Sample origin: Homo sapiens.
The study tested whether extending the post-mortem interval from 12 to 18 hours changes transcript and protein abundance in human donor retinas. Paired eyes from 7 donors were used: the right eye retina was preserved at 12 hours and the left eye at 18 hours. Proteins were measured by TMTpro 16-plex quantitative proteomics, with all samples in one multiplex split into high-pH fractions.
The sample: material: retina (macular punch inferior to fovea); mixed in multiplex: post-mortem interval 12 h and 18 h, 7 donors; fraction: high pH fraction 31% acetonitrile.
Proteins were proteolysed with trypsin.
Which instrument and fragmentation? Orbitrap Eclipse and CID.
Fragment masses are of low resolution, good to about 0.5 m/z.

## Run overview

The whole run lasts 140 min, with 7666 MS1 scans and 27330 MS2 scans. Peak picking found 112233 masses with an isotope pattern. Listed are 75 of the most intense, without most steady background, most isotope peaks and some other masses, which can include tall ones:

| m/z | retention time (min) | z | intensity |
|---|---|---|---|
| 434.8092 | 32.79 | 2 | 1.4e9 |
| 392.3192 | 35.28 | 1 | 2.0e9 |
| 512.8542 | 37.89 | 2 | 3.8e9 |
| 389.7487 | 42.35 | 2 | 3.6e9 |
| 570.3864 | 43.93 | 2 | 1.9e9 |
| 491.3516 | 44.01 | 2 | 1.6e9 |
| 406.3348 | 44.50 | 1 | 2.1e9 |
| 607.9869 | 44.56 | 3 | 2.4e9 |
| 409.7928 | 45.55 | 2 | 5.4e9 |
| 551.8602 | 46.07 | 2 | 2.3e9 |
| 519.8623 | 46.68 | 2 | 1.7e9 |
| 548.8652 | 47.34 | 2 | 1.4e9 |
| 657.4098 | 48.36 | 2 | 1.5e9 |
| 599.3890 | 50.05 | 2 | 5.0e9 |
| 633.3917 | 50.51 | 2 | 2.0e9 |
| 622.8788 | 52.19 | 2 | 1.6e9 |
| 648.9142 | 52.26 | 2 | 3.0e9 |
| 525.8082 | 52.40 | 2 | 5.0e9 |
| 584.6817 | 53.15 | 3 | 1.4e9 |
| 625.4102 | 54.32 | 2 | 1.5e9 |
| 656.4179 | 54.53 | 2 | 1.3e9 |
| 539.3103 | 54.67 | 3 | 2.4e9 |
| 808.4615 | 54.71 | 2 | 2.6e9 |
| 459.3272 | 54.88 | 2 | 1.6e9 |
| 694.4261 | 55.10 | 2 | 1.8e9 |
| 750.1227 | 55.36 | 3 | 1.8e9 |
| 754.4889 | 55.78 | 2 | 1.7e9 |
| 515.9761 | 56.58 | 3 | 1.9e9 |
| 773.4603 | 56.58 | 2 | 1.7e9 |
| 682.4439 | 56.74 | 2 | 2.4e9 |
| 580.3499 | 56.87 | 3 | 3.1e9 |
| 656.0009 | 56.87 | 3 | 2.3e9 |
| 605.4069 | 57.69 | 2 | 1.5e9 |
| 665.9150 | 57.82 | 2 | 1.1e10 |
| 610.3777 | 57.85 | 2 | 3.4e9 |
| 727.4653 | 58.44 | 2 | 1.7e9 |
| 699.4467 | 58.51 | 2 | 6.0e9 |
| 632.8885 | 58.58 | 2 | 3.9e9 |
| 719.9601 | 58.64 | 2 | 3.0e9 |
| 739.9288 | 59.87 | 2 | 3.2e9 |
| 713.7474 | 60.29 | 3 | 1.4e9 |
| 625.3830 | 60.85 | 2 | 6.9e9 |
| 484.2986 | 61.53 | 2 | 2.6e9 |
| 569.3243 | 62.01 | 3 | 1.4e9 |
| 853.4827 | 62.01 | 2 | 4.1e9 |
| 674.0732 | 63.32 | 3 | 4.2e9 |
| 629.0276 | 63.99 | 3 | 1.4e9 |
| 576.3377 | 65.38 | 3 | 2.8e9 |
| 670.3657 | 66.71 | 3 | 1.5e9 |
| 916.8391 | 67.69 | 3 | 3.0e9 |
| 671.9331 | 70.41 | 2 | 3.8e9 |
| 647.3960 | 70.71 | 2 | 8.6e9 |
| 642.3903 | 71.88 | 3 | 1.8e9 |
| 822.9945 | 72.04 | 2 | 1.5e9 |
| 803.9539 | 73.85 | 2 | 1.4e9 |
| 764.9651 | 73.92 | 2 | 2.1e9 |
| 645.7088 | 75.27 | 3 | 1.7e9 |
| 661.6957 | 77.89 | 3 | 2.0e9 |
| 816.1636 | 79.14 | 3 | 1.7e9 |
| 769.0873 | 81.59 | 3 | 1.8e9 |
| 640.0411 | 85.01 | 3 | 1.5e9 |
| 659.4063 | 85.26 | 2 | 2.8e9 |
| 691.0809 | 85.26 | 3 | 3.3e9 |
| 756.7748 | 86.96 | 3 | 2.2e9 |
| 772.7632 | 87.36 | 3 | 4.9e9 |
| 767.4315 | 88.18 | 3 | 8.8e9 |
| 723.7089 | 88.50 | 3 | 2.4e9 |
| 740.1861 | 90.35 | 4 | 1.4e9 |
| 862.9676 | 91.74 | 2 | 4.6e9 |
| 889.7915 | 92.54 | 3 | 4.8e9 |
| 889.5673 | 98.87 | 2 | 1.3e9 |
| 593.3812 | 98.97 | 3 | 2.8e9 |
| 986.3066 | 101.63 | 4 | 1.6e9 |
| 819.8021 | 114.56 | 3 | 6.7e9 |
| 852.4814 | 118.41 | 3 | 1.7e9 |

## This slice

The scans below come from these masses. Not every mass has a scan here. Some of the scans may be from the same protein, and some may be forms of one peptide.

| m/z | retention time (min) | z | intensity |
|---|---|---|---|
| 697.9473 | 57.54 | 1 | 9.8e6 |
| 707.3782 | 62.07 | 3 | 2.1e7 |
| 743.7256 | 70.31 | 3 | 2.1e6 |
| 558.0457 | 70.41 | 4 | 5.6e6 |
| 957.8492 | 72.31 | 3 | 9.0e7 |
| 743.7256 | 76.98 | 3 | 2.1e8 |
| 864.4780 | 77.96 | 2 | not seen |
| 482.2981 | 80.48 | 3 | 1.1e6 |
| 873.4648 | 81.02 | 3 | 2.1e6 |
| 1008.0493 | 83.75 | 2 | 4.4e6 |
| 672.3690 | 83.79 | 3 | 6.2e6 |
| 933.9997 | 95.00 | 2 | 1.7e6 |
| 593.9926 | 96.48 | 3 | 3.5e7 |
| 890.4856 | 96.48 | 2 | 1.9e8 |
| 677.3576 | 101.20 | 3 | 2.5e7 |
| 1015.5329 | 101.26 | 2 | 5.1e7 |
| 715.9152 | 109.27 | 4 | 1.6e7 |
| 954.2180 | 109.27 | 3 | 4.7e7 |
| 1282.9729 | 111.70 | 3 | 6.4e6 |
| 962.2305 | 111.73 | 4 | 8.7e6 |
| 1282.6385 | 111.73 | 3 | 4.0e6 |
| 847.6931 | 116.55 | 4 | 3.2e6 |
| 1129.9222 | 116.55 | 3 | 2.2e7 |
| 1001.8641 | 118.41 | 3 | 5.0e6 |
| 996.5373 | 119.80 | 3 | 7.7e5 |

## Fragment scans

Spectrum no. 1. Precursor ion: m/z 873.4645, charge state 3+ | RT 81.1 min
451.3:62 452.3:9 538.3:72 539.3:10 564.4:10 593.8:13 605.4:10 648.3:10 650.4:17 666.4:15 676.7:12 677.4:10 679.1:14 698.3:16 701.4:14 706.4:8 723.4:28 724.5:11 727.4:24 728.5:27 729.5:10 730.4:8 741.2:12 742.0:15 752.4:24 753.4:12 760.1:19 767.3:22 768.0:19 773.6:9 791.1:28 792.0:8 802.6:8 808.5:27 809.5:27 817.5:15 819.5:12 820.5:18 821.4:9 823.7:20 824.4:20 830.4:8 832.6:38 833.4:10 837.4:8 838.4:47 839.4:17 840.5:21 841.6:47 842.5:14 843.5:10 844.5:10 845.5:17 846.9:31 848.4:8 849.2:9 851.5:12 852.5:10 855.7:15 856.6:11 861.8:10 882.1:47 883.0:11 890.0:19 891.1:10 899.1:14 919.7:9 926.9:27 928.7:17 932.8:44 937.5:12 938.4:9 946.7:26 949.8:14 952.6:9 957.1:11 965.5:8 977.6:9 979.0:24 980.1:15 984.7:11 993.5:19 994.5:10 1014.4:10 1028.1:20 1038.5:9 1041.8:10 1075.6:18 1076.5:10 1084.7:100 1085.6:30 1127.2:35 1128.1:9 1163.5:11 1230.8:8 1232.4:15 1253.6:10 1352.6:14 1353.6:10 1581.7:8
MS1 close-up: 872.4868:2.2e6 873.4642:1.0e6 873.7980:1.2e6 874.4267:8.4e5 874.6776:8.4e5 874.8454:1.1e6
Ranking:
* (+304.21)-NWFGPSPYVEVTVDGQSK(+304.21) (prob. 99%)
Ions assigned: 451.3 (y1), 452.3 (y1 13C), 538.3 (y2), 539.3 (y2 13C), 605.4 (b2), 666.4 (y3), 706.4 (y4-NH3), 723.4 (y4), 724.5 (y4 13C), 752.4 (b3), 753.4 (b3 13C), 791.1 (b11++), 832.6 (b12-H2O++), 838.4 (y5), 839.4 (y5 13C), 841.6 (b12++), 882.1 (b13-H2O++), 937.5 (y6), 965.5 (a6), 993.5 (b6), 994.5 (b6 13C), 1038.5 (y7), 1084.7 (b17++), 1253.6 (b8), 1352.6 (b9), 1353.6 (b9 13C)

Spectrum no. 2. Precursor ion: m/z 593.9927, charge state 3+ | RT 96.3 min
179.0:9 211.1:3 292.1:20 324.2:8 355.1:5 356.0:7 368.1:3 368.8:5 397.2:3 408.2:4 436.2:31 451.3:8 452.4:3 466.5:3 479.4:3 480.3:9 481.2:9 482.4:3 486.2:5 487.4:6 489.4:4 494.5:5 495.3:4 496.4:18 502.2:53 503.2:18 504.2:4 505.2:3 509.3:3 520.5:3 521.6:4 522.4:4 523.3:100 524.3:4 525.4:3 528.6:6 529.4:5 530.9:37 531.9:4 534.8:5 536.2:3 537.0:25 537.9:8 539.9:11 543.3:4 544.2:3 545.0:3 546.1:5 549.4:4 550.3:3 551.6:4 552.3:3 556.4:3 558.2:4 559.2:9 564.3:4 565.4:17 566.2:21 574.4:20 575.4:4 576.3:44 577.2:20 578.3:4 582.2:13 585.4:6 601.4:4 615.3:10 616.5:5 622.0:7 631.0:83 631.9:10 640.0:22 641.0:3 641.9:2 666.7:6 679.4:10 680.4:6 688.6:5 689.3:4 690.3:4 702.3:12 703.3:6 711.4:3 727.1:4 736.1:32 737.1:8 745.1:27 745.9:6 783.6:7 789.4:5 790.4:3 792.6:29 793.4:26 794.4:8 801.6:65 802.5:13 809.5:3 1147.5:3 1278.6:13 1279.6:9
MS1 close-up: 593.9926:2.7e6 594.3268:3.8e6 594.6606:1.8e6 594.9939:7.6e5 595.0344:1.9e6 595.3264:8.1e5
Ranking:
* (+304.21)-FNIGGPTSSIPILC(+57.02) (prob. 99%)
Ions assigned: 179.0 (y1), 292.1 (y2), 496.4 (b7++), 502.2 (y4), 503.2 (y4 13C), 530.9 (b8-H2O++), 539.9 (b8++), 566.2 (b2), 574.4 (b9-H2O++), 615.3 (y5), 616.5 (y5 13C), 631.0 (b10-H2O++), 640.0 (b10++), 679.4 (b3 or b11-H2O++), 702.3 (y6), 703.3 (y6 13C), 736.1 (b12-H2O++), 745.1 (b12++), 789.4 (y7), 790.4 (y7 13C), 792.6 (b13-H2O++), 801.6 (b13++), 1278.6 (b10), 1279.6 (b10 13C)

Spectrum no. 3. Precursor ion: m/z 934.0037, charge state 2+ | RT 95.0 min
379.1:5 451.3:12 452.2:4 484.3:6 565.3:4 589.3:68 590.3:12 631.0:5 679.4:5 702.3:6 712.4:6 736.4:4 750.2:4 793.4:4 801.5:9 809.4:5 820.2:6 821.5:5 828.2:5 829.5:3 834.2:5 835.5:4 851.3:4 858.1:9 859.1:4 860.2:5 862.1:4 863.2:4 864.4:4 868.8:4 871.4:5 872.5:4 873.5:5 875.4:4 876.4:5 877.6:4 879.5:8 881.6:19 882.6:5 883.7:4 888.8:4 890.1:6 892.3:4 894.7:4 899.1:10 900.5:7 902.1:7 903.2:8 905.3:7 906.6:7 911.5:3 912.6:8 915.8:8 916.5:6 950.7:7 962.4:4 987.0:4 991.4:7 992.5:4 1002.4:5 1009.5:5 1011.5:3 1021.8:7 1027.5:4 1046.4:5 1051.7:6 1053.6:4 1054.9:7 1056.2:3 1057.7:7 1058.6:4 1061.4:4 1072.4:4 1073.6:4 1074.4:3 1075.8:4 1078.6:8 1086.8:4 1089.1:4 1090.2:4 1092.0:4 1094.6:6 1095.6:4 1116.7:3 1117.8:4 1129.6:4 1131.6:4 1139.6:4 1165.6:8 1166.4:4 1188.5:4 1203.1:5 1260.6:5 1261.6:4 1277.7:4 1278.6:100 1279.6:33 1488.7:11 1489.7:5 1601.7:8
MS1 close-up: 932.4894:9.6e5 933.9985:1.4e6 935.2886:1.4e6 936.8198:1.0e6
Relative to scan 2, this peptide measures about 87.04 Da heavier. Shared peaks include scan 2's b10. Shifted by that mass: scan 2's y2 to 379.1 (y3 here), y4 to 589.3 (y5 here), y5 to 702.3 (y6 here), y7 to 876.4 (y8 here).
Ranking:
* (+304.21)-FNIGGPTSSIPILC(+57.02)S (prob. 99%)
Ions assigned: 379.1 (y3), 589.3 (y5), 590.3 (y5 13C), 679.4 (b3), 702.3 (y6), 736.4 (b4), 793.4 (b5), 858.1 (y8-H2O), 859.1 (y8-H2O 13C), 876.4 (y8), 877.6 (y8 13C), 991.4 (b7), 992.5 (b7 13C), 1061.4 (b8-NH3), 1078.6 (b8), 1131.6 (y11), 1165.6 (b9), 1166.4 (b9 13C), 1188.5 (y12), 1260.6 (b10-H2O), 1278.6 (b10), 1279.6 (b10 13C), 1488.7 (b12), 1489.7 (b12 13C), 1601.7 (b13)

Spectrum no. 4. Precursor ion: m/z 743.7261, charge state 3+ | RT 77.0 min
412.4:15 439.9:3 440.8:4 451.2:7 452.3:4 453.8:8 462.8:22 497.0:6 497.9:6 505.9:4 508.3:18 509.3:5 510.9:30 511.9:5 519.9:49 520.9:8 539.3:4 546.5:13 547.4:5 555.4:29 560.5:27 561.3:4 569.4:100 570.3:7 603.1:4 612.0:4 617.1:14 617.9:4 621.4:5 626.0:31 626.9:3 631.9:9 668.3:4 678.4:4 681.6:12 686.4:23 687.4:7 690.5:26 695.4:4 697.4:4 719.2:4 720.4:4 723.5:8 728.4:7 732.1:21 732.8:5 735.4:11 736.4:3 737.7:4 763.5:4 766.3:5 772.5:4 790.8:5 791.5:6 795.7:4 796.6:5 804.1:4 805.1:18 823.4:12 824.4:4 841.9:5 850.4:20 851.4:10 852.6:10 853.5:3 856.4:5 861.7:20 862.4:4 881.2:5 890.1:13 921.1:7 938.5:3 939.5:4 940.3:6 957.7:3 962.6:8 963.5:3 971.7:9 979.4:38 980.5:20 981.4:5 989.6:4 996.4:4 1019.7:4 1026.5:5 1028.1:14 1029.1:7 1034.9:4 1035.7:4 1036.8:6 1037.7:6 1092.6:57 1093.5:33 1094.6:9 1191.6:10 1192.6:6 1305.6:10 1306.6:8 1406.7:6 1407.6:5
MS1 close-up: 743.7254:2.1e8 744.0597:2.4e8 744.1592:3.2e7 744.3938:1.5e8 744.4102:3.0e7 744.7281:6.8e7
Ranking:
* (+304.21)-FSFHTNVLEDNIGYLR (prob. 99%)
Ions assigned: 412.4 (b4++), 451.2 (y3), 462.8 (b5++), 508.3 (y4), 509.3 (y4 13C), 519.9 (b6++), 539.3 (b2), 569.4 (b7++), 617.1 (b8-H2O++), 621.4 (y5), 626.0 (b8++), 668.3 (b3-H2O), 681.6 (b9-H2O++), 686.4 (b3), 687.4 (b3 13C), 690.5 (b9++), 735.4 (y6), 736.4 (y6 13C), 772.5 (y13++), 805.1 (b11++), 823.4 (b4), 824.4 (b4 13C), 850.4 (y7), 851.4 (y7 13C), 852.6 (b12-H2O++), 861.7 (b12++), 890.1 (b13++), 971.7 (b14++), 979.4 (y8), 980.5 (y8 13C), 1028.1 (b15++), 1092.6 (y9), 1093.5 (y9 13C), 1191.6 (y10), 1192.6 (y10 13C), 1305.6 (y11), 1306.6 (y11 13C), 1406.7 (y12), 1407.6 (y12 13C)

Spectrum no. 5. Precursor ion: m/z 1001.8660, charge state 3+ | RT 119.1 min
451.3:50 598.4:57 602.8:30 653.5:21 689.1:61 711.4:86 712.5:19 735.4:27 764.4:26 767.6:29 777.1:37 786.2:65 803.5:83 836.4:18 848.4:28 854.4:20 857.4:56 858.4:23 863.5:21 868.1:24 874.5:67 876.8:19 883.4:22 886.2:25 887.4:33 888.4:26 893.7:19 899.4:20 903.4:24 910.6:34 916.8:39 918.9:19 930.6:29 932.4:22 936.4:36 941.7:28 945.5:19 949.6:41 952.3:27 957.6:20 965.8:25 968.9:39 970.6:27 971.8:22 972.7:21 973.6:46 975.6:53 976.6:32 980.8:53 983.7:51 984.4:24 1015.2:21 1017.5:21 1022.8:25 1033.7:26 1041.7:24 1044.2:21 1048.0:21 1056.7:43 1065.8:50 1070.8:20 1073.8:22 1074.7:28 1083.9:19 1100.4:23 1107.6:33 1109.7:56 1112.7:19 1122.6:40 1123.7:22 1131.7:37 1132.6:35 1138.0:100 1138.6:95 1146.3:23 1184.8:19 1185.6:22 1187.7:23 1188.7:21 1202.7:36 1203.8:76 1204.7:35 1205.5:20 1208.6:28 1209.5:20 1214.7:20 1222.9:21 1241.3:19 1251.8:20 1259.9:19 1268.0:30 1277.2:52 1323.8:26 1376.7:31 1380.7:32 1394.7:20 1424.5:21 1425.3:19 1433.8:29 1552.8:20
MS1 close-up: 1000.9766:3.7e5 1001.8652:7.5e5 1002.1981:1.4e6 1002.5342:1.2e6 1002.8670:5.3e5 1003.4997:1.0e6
Ranking:
* (+304.21)-SMVILTSSVTAGTAEEFTYIM(+15.99)K(+304.21) (prob. 99%)
Ions assigned: 451.3 (y1), 598.4 (y2), 689.1 (b11-H2O++), 711.4 (y3), 712.5 (y3 13C), 735.4 (b4), 777.1 (b13++ or y10++), 848.4 (b5), 874.5 (y4), 941.7 (b16++), 949.6 (b6), 957.6 (y5-H2O), 975.6 (y5), 976.6 (y5 13C), 1015.2 (b17++), 1056.7 (b18-H2O++), 1065.8 (b18++), 1122.6 (y6), 1203.8 (b20++), 1222.9 (b9), 1241.3 (y20++), 1251.8 (y7), 1277.2 (b21++), 1323.8 (b10), 1380.7 (y8), 1394.7 (b11), 1433.8 (y9-H2O or b12-H2O), 1552.8 (y10 or b13)

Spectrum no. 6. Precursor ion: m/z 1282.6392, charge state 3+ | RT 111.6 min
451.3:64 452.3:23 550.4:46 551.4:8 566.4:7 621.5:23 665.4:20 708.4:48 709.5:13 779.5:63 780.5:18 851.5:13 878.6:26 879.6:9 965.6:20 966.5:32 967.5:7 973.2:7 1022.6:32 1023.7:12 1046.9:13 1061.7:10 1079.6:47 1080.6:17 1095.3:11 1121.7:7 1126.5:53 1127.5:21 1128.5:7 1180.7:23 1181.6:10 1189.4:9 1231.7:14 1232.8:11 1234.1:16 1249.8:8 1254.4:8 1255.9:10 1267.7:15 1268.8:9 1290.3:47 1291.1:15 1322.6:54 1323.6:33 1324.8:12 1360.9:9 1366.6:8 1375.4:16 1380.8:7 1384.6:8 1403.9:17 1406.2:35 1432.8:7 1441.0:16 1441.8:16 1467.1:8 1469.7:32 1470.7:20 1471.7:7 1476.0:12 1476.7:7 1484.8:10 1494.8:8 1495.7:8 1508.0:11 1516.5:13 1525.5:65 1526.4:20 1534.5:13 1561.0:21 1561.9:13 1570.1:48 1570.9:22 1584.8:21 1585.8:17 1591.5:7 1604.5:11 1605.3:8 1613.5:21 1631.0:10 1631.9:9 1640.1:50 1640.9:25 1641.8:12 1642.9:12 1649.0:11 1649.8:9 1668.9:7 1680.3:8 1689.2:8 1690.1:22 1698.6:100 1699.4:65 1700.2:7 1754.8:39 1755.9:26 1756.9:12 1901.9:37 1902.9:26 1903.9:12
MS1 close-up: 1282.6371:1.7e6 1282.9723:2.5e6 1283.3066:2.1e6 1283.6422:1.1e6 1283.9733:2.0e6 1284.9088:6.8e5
Ranking:
* (+304.21)-FNVGEDC(+57.02)PVFDGLFEFC(+57.02)QLSTGGSVASAVK(+304.21) (prob. 99%)
Ions assigned: 451.3 (y1), 550.4 (y2), 551.4 (y2 13C), 566.4 (b2), 621.5 (y3), 665.4 (b3), 708.4 (y4), 709.5 (y4 13C), 779.5 (y5), 780.5 (y5 13C), 851.5 (b5), 878.6 (y6), 879.6 (y6 13C), 965.6 (y7), 966.5 (b6), 967.5 (b6 13C), 973.2 (y16++), 1022.6 (y8), 1023.7 (y8 13C), 1046.9 (y17++), 1061.7 (y9-H2O), 1079.6 (y9), 1080.6 (y9 13C), 1126.5 (b7), 1127.5 (b7 13C), 1180.7 (y10), 1181.6 (y10 13C), 1189.4 (y20++), 1249.8 (y11-H2O), 1267.7 (y11), 1268.8 (y11 13C), 1290.3 (b19++), 1322.6 (b9), 1323.6 (b9 13C), 1360.9 (y23++), 1380.8 (y12), 1441.0 (y24++ or b23++), 1469.7 (b10), 1470.7 (b10 13C), 1484.8 (b24++), 1534.5 (b25++), 1570.1 (b26++), 1584.8 (b11), 1585.8 (b11 13C), 1591.5 (y27++), 1613.5 (b27++), 1649.0 (b28++), 1668.9 (y14), 1698.6 (b29++), 1754.8 (b13), 1755.9 (b13 13C), 1901.9 (b14), 1902.9 (b14 13C)

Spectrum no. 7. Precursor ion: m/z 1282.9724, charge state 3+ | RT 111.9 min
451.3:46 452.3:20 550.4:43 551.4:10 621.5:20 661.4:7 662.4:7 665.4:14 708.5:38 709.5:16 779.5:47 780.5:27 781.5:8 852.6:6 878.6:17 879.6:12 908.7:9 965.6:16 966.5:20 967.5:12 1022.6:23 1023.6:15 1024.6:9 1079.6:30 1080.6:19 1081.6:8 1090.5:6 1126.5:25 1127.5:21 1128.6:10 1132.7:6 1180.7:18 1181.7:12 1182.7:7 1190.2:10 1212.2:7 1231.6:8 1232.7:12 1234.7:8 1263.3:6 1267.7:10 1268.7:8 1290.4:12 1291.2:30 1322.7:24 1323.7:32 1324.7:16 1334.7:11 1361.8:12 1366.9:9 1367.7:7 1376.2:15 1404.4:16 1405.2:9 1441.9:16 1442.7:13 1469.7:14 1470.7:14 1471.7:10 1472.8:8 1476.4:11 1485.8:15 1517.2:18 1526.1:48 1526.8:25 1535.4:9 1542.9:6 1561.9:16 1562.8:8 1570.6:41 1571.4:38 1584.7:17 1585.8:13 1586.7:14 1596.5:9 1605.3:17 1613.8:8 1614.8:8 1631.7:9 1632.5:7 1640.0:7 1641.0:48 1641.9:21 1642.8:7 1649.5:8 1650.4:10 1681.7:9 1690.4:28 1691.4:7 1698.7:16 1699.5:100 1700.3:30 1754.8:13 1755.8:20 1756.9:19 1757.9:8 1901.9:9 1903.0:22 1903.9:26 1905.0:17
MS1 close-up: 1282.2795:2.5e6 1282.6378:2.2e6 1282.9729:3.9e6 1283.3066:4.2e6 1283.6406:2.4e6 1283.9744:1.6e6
Ranking:
* (+304.21)-FNVGEDC(+57.02)PVFDGLFEFC(+57.02)QLSTGGSVASAVK(+304.21) picked at isotope +1 (prob. 75%)
* (+304.21)-FN(+0.98)VGEDC(+57.02)PVFDGLFEFC(+57.02)QLSTGGSVASAVK(+304.21) (prob. 10%)
Ions assigned under the best match: 451.3 (y1), 550.4 (y2), 551.4 (y2 13C), 621.5 (y3), 665.4 (b3), 708.5 (y4), 709.5 (y4 13C), 779.5 (y5), 780.5 (y5 13C), 878.6 (y6), 879.6 (y6 13C), 908.7 (y15++), 965.6 (y7), 966.5 (b6), 967.5 (b6 13C), 1022.6 (y8), 1023.6 (y8 13C), 1079.6 (y9), 1080.6 (y9 13C), 1126.5 (b7), 1127.5 (b7 13C), 1180.7 (y10), 1181.7 (y10 13C), 1267.7 (y11), 1268.7 (y11 13C), 1290.4 (b19++), 1322.7 (b9), 1469.7 (b10), 1470.7 (b10 13C), 1584.7 (b11), 1585.8 (b11 13C), 1641.0 (y28++), 1698.7 (b29++), 1754.8 (b13), 1901.9 (b14)

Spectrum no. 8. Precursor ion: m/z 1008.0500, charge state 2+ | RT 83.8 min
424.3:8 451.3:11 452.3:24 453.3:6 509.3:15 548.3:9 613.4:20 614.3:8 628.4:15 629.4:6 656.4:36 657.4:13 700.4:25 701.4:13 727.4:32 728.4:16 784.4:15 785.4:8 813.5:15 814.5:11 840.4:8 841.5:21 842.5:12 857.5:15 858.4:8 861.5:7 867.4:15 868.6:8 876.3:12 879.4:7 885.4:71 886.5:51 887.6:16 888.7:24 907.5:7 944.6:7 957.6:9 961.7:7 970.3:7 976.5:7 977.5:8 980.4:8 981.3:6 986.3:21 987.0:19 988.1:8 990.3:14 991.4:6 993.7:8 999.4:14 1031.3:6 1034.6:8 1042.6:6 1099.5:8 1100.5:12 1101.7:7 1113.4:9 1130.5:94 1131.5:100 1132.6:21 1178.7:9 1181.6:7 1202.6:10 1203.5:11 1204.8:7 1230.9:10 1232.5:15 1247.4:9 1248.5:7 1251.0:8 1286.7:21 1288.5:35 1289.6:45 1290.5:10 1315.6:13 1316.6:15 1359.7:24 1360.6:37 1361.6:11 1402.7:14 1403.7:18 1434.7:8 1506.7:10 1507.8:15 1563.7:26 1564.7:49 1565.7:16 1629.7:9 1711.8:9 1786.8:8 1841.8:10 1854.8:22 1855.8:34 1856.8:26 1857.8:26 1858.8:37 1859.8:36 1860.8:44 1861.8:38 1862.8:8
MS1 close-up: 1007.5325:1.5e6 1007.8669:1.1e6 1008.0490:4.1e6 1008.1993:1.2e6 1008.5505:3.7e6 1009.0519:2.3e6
Ranking:
* (+304.21)-FGFAGTPGYLSPEVLR (prob. 99%)
Ions assigned: 424.3 (a1), 452.3 (b1), 453.3 (b1 13C), 509.3 (b2), 613.4 (y5), 614.3 (y5 13C), 628.4 (a3), 656.4 (b3), 657.4 (b3 13C), 700.4 (y6), 701.4 (y6 13C), 727.4 (b4), 728.4 (b4 13C), 784.4 (b5), 785.4 (b5 13C), 813.5 (y7), 857.5 (a6), 867.4 (b6-H2O), 868.6 (b6-H2O 13C), 885.4 (b6), 886.5 (b6 13C), 976.5 (y8), 1130.5 (y10), 1202.6 (b9), 1288.5 (y12), 1315.6 (b10), 1359.7 (y13), 1402.7 (b11), 1506.7 (y14), 1563.7 (y15)

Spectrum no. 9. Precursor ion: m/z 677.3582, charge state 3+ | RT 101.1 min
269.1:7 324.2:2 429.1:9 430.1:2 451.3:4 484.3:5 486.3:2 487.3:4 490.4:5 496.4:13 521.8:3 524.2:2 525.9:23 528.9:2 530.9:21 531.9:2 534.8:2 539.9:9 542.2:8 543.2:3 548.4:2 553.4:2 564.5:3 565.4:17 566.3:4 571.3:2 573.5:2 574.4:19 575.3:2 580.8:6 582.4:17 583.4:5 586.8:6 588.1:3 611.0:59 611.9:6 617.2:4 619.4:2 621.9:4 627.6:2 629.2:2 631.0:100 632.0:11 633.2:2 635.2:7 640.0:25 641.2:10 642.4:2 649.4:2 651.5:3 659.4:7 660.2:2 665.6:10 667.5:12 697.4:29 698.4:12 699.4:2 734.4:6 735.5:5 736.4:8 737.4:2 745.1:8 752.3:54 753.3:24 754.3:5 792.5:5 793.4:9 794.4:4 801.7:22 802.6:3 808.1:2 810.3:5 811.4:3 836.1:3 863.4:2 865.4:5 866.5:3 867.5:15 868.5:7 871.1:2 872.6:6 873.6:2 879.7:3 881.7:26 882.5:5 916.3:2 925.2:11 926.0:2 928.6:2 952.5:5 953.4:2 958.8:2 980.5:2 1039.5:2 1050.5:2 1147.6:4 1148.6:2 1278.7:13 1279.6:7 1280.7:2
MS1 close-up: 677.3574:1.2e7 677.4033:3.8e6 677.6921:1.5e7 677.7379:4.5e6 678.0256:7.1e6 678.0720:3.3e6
Relative to scan 3, the neutral mass is about 163.06 Da heavier. Shared peaks include that scan's b4, b5 and b10. Shifted by that mass: scan 3's y3 to 542.2 (y4 here), y5 to 752.3 (y6 here), y6 to 865.4 (y7 here), y8 to 1039.5 (y9 here).
Ranking:
* (+304.21)-FNIGGPTSSIPILC(+57.02)SY (prob. 90%)
Ions assigned: 269.1 (y2), 429.1 (y3), 430.1 (y3 13C), 496.4 (b7++), 530.9 (b8-H2O++), 539.9 (b8++), 542.2 (y4), 543.2 (y4 13C), 574.4 (b9-H2O++), 631.0 (b10-H2O++), 640.0 (b10++), 734.4 (y6-H2O), 736.4 (b4), 737.4 (b4 13C), 752.3 (y6), 753.3 (y6 13C), 793.4 (b5), 794.4 (b5 13C), 801.7 (b13++), 865.4 (y7), 866.5 (y7 13C), 881.7 (b14++), 925.2 (b15++), 952.5 (y8), 953.4 (y8 13C), 1039.5 (y9), 1278.7 (b10), 1279.6 (b10 13C)

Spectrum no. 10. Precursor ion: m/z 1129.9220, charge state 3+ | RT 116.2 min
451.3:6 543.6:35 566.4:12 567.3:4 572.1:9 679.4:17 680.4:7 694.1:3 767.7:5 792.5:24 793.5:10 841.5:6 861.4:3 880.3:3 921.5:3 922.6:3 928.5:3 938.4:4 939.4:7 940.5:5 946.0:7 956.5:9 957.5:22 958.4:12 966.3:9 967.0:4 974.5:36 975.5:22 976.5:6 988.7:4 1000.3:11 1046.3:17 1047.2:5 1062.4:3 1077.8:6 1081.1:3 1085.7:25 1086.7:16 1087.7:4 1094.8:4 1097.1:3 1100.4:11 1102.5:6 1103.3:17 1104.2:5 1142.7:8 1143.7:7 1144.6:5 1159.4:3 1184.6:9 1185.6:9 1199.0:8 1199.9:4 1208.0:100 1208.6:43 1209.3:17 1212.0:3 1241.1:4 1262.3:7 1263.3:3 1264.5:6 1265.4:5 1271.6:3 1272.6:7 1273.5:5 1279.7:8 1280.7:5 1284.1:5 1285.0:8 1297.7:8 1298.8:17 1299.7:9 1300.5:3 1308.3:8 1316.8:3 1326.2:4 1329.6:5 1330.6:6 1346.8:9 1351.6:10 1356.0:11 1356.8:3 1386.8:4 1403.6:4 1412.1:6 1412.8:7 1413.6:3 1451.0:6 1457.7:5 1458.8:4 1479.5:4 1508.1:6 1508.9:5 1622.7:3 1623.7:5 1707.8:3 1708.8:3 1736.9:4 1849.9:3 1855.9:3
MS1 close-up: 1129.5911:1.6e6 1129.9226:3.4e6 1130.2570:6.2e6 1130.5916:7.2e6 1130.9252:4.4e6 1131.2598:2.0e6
Ranking:
* FNIGGPTSSIPILC(+57.02)SYFFDEGPPVLLDK(+304.21) (prob. 99%)
Ions assigned: 451.3 (y1), 543.6 (y7++), 566.4 (y2), 567.3 (y2 13C), 572.1 (y8++), 679.4 (y3), 680.4 (y3 13C), 792.5 (y4), 793.5 (y4 13C), 861.4 (b9), 956.5 (b10-H2O), 966.3 (y14++), 974.5 (b10), 975.5 (b10 13C), 988.7 (y6), 1046.3 (y15++), 1085.7 (y7), 1086.7 (y7 13C), 1102.5 (y16++), 1142.7 (y8), 1143.7 (y8 13C), 1159.4 (y17++), 1184.6 (b12), 1208.0 (y18++), 1279.7 (b13-H2O), 1297.7 (b13), 1298.8 (b24++ or y20-H2O++), 1351.6 (y21++), 1386.8 (y10), 1457.7 (b14), 1458.8 (b14 13C), 1707.8 (b16), 1708.8 (b16 13C)

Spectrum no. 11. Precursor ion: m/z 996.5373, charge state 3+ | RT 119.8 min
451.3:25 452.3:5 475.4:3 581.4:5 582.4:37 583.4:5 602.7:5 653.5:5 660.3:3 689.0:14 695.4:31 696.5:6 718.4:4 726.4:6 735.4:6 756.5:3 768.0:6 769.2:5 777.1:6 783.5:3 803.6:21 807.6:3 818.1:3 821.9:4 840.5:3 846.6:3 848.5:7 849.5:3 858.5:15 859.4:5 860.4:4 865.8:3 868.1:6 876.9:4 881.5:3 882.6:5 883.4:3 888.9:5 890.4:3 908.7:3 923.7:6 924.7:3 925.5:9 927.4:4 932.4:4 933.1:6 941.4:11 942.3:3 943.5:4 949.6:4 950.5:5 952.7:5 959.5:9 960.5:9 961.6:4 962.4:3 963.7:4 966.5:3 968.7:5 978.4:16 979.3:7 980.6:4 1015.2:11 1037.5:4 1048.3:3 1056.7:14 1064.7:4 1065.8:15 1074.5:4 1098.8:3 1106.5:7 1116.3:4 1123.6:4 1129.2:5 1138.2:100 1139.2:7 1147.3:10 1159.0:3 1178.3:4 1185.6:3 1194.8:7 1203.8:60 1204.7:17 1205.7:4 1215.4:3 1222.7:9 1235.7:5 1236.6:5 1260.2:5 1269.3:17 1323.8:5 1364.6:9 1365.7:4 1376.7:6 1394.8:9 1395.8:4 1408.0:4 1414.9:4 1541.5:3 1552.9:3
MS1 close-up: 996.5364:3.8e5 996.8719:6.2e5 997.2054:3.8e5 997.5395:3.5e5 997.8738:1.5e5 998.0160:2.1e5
Against scan 5, the neutral mass is about 15.99 Da lighter. The peaks in common include that scan's b6, b9, b10, b11, b17++, b18++, b20++ and y1. Shifted by that mass, divided by the ion's charge: scan 5's b21++ to 1269.3, y2 to 582.4, y3 to 695.4, y4 to 858.5, y5 to 959.5.
Ranking:
* (+304.21)-SMVILTSSVTAGTAEEFTYIMK(+304.21) (prob. 99%)
Ions assigned: 451.3 (y1), 452.3 (y1 13C), 582.4 (y2), 583.4 (y2 13C), 689.0 (b11-H2O++), 695.4 (y3), 696.5 (y3 13C), 726.4 (b12++), 735.4 (b4), 803.6 (b14-H2O++), 840.5 (y4-H2O), 848.5 (b5), 849.5 (b5 13C), 858.5 (y4), 859.4 (y4 13C), 941.4 (b16++ or y5-H2O), 949.6 (b6), 959.5 (y5), 1015.2 (b17++), 1056.7 (b18-H2O++), 1065.8 (b18++), 1106.5 (y6), 1123.6 (b8), 1138.2 (b19-H2O++), 1147.3 (b19++), 1203.8 (b20++), 1222.7 (b9), 1235.7 (y7), 1236.6 (y7 13C), 1269.3 (b21++), 1323.8 (b10), 1364.6 (y8), 1365.7 (y8 13C), 1376.7 (b11-H2O), 1394.8 (b11), 1395.8 (b11 13C), 1552.9 (b13)

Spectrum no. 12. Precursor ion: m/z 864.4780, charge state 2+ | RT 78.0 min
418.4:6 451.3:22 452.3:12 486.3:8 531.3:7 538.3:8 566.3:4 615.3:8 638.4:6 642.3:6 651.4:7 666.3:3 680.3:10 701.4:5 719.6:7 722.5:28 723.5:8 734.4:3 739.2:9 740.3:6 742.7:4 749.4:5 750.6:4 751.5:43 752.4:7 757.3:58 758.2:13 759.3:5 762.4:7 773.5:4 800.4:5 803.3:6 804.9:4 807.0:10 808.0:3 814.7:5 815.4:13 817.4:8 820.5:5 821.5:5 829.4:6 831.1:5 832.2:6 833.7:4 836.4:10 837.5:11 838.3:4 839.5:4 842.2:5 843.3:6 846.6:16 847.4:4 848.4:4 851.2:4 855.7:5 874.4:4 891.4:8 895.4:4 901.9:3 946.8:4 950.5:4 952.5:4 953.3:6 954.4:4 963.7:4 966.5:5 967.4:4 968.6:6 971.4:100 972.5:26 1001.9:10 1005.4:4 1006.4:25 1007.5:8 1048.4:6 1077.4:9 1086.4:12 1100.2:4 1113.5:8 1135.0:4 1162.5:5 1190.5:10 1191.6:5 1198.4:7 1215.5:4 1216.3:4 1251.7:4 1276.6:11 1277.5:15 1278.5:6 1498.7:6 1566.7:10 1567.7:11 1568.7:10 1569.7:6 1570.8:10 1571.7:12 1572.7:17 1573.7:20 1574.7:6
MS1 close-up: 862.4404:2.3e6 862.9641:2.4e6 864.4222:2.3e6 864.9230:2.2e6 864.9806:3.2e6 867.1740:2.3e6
Ranking:
* (+304.21)-FYFEN(+0.98)ALSK(+304.21) (prob. 99%)
Ions assigned: 451.3 (y1), 452.3 (b1), 538.3 (y2), 615.3 (b2), 651.4 (y3), 722.5 (y4), 723.5 (y4 13C), 734.4 (a3), 762.4 (b3), 820.5 (y5-NH3), 837.5 (y5), 838.3 (y5 13C), 891.4 (b4), 966.5 (y6), 967.4 (y6 13C), 1006.4 (b5), 1007.5 (b5 13C), 1077.4 (b6), 1113.5 (y7), 1162.5 (a7), 1190.5 (b7), 1191.6 (b7 13C), 1276.6 (y8), 1277.5 (b8), 1278.5 (b8 13C)

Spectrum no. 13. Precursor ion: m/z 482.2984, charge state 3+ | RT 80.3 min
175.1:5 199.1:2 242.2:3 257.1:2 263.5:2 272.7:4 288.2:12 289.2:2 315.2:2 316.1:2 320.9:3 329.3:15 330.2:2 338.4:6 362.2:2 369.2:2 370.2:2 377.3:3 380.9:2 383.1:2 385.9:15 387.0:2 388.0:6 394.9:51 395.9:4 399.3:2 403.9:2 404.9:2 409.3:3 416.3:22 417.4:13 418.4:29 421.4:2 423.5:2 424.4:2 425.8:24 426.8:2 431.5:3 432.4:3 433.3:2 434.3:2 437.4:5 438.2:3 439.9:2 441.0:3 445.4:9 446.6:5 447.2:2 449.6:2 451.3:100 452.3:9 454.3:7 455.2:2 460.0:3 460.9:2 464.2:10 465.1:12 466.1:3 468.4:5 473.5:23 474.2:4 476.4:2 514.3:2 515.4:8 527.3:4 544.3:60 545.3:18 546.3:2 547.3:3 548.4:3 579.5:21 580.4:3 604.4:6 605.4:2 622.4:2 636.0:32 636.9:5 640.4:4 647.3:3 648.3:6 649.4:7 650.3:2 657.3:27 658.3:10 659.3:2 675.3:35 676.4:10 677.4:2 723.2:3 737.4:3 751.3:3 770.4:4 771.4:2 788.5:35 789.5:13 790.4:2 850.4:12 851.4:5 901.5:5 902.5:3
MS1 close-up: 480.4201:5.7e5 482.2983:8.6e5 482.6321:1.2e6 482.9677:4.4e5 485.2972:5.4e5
Ranking:
* (+304.21)-EIGALLQQLR (prob. 99%)
Ions assigned: 175.1 (y1), 288.2 (y2), 329.3 (y5++), 385.9 (y6++ or b5-H2O++), 394.9 (b5++), 416.3 (y3), 421.4 (y7++), 451.3 (b6++), 527.3 (y4-NH3), 544.3 (y4), 545.3 (y4 13C), 547.3 (b2), 579.5 (b8++), 604.4 (b3), 605.4 (b3 13C), 636.0 (b9++), 657.3 (y5 or b4-H2O), 675.3 (b4), 676.4 (b4 13C), 788.5 (b5), 789.5 (b5 13C), 901.5 (b6), 902.5 (b6 13C)

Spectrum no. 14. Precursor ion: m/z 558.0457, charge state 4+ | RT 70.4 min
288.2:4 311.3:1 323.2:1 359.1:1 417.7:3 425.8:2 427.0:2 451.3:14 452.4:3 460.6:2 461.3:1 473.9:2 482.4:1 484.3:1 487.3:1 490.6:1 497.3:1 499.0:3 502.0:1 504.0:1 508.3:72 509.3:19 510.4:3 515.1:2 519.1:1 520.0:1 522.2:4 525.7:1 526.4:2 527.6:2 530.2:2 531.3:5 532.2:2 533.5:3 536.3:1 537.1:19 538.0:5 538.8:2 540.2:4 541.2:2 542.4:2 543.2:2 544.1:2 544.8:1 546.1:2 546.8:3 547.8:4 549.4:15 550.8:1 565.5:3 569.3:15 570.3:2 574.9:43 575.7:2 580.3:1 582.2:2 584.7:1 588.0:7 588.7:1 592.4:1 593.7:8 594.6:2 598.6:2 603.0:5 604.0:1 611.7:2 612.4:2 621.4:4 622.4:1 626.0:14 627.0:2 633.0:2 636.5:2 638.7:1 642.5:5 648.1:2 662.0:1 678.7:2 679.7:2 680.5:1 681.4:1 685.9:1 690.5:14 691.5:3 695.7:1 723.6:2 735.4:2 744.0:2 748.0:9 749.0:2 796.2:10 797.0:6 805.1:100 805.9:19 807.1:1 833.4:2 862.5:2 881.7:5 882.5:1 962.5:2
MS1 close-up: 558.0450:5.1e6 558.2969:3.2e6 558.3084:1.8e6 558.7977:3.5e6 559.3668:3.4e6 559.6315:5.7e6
Same neutral mass as scan 4, at another charge, but 7 min earlier. The peaks in common include that scan's b7++, b8++, b9++, b11++, y3, y4 and y5.
Ranking:
* (+304.21)-FSFHTNVLEDNIGYLR (prob. 99%)
Ions assigned: 288.2 (y2), 451.3 (y3), 508.3 (y4), 509.3 (y4 13C), 546.8 (y9++), 569.3 (b7++), 593.7 (y15+++), 621.4 (y5), 622.4 (y5 13C), 626.0 (b8++), 690.5 (b9++), 748.0 (b10++), 796.2 (b11-H2O++), 805.1 (b11++)

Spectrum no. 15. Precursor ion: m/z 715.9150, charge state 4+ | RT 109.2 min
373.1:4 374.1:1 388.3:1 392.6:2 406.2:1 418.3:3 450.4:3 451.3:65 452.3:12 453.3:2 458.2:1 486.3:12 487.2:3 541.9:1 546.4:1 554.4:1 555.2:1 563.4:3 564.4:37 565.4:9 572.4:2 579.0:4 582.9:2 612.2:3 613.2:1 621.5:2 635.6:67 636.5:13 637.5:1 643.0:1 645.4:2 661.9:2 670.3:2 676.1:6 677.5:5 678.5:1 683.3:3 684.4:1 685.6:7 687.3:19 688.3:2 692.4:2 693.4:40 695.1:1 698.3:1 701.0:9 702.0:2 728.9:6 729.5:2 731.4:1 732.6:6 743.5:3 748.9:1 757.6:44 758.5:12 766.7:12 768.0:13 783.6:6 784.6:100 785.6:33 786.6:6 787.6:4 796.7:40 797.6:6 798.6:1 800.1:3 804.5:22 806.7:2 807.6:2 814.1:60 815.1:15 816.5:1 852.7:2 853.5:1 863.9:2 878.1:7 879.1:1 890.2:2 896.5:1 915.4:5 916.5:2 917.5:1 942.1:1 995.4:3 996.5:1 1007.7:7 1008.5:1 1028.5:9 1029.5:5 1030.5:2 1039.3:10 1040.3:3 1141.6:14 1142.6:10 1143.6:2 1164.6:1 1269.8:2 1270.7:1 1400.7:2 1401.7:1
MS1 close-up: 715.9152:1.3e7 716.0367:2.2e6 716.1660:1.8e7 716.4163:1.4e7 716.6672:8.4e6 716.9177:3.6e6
Ranking:
* (+304.21)-IPGIVPM(+15.99)QIPSPEVFEELIK(+304.21) (prob. 99%)
Ions assigned: 418.3 (b1), 451.3 (y1), 452.3 (y1 13C), 564.4 (y2), 565.4 (y2 13C), 635.6 (b9++), 677.5 (y3), 678.5 (y3 13C), 685.6 (b4), 784.6 (b5), 785.6 (b5 13C), 796.7 (y11++), 806.7 (y4), 1028.5 (b7 or b16++), 1039.3 (y15++)

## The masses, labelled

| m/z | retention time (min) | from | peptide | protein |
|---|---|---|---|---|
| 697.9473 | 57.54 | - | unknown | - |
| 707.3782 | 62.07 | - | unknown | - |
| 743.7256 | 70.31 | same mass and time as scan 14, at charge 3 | (+304.21)-FSFHTNVLEDNIGYLR | RBP3 |
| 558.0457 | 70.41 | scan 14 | (+304.21)-FSFHTNVLEDNIGYLR | RBP3 |
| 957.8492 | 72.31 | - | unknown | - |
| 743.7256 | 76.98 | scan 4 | (+304.21)-FSFHTNVLEDNIGYLR | RBP3 |
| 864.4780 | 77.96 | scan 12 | (+304.21)-FYFEN(+0.98)ALSK(+304.21) | CAMK2D |
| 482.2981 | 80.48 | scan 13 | (+304.21)-EIGALLQQLR | TRNT1 |
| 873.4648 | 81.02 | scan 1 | (+304.21)-NWFGPSPYVEVTVDGQSK(+304.21) | ITCH |
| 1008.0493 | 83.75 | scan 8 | (+304.21)-FGFAGTPGYLSPEVLR | CAMK2D (or a close relative) |
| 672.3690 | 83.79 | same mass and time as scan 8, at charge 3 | (+304.21)-FGFAGTPGYLSPEVLR | CAMK2D (or a close relative) |
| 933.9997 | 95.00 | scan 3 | (+304.21)-FNIGGPTSSIPILC(+57.02)S | RBP3 |
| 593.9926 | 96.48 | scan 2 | (+304.21)-FNIGGPTSSIPILC(+57.02) | RBP3 |
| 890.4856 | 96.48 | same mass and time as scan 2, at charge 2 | (+304.21)-FNIGGPTSSIPILC(+57.02) | RBP3 |
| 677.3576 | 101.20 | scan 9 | (+304.21)-FNIGGPTSSIPILC(+57.02)SY | RBP3 |
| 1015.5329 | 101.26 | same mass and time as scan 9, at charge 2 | (+304.21)-FNIGGPTSSIPILC(+57.02)SY | RBP3 |
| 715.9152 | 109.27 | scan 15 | (+304.21)-IPGIVPM(+15.99)QIPSPEVFEELIK(+304.21) | RBP3 |
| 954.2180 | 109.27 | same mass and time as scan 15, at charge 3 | (+304.21)-IPGIVPM(+15.99)QIPSPEVFEELIK(+304.21) | RBP3 |
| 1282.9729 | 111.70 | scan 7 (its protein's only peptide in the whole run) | (+304.21)-FNVGEDC(+57.02)PVFDGLFEFC(+57.02)QLSTGGSVASAVK(+304.21) picked at isotope +1 (modification uncertain) | HDAC1 (rests on one peptide) |
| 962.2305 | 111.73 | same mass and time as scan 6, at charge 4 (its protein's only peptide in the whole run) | (+304.21)-FNVGEDC(+57.02)PVFDGLFEFC(+57.02)QLSTGGSVASAVK(+304.21) | HDAC1 (rests on one peptide) |
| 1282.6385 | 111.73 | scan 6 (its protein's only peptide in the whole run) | (+304.21)-FNVGEDC(+57.02)PVFDGLFEFC(+57.02)QLSTGGSVASAVK(+304.21) | HDAC1 (rests on one peptide) |
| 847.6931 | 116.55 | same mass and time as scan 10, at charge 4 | FNIGGPTSSIPILC(+57.02)SYFFDEGPPVLLDK(+304.21) | RBP3 |
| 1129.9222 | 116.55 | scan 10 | FNIGGPTSSIPILC(+57.02)SYFFDEGPPVLLDK(+304.21) | RBP3 |
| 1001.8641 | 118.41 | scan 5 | (+304.21)-SMVILTSSVTAGTAEEFTYIM(+15.99)K(+304.21) | RBP3 |
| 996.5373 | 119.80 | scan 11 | (+304.21)-SMVILTSSVTAGTAEEFTYIMK(+304.21) | RBP3 |

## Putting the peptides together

- Scans 2, 3, 4, 5, 9, 10, 11, 14 and 15: 7 peptides of Retinol-binding protein 3 (RBP3, P10745). These scans cover residues 1011-1046, 1083-1110 and 1138-1159 of its 1247 residues.
- Scans 8 and 12: 2 peptides of Calcium/calmodulin-dependent protein kinase type II subunit delta (CAMK2D, Q13557). These scans cover residues 172-187 and 397-405 of its 499 residues. 1 of the peptides could also come from a close relative.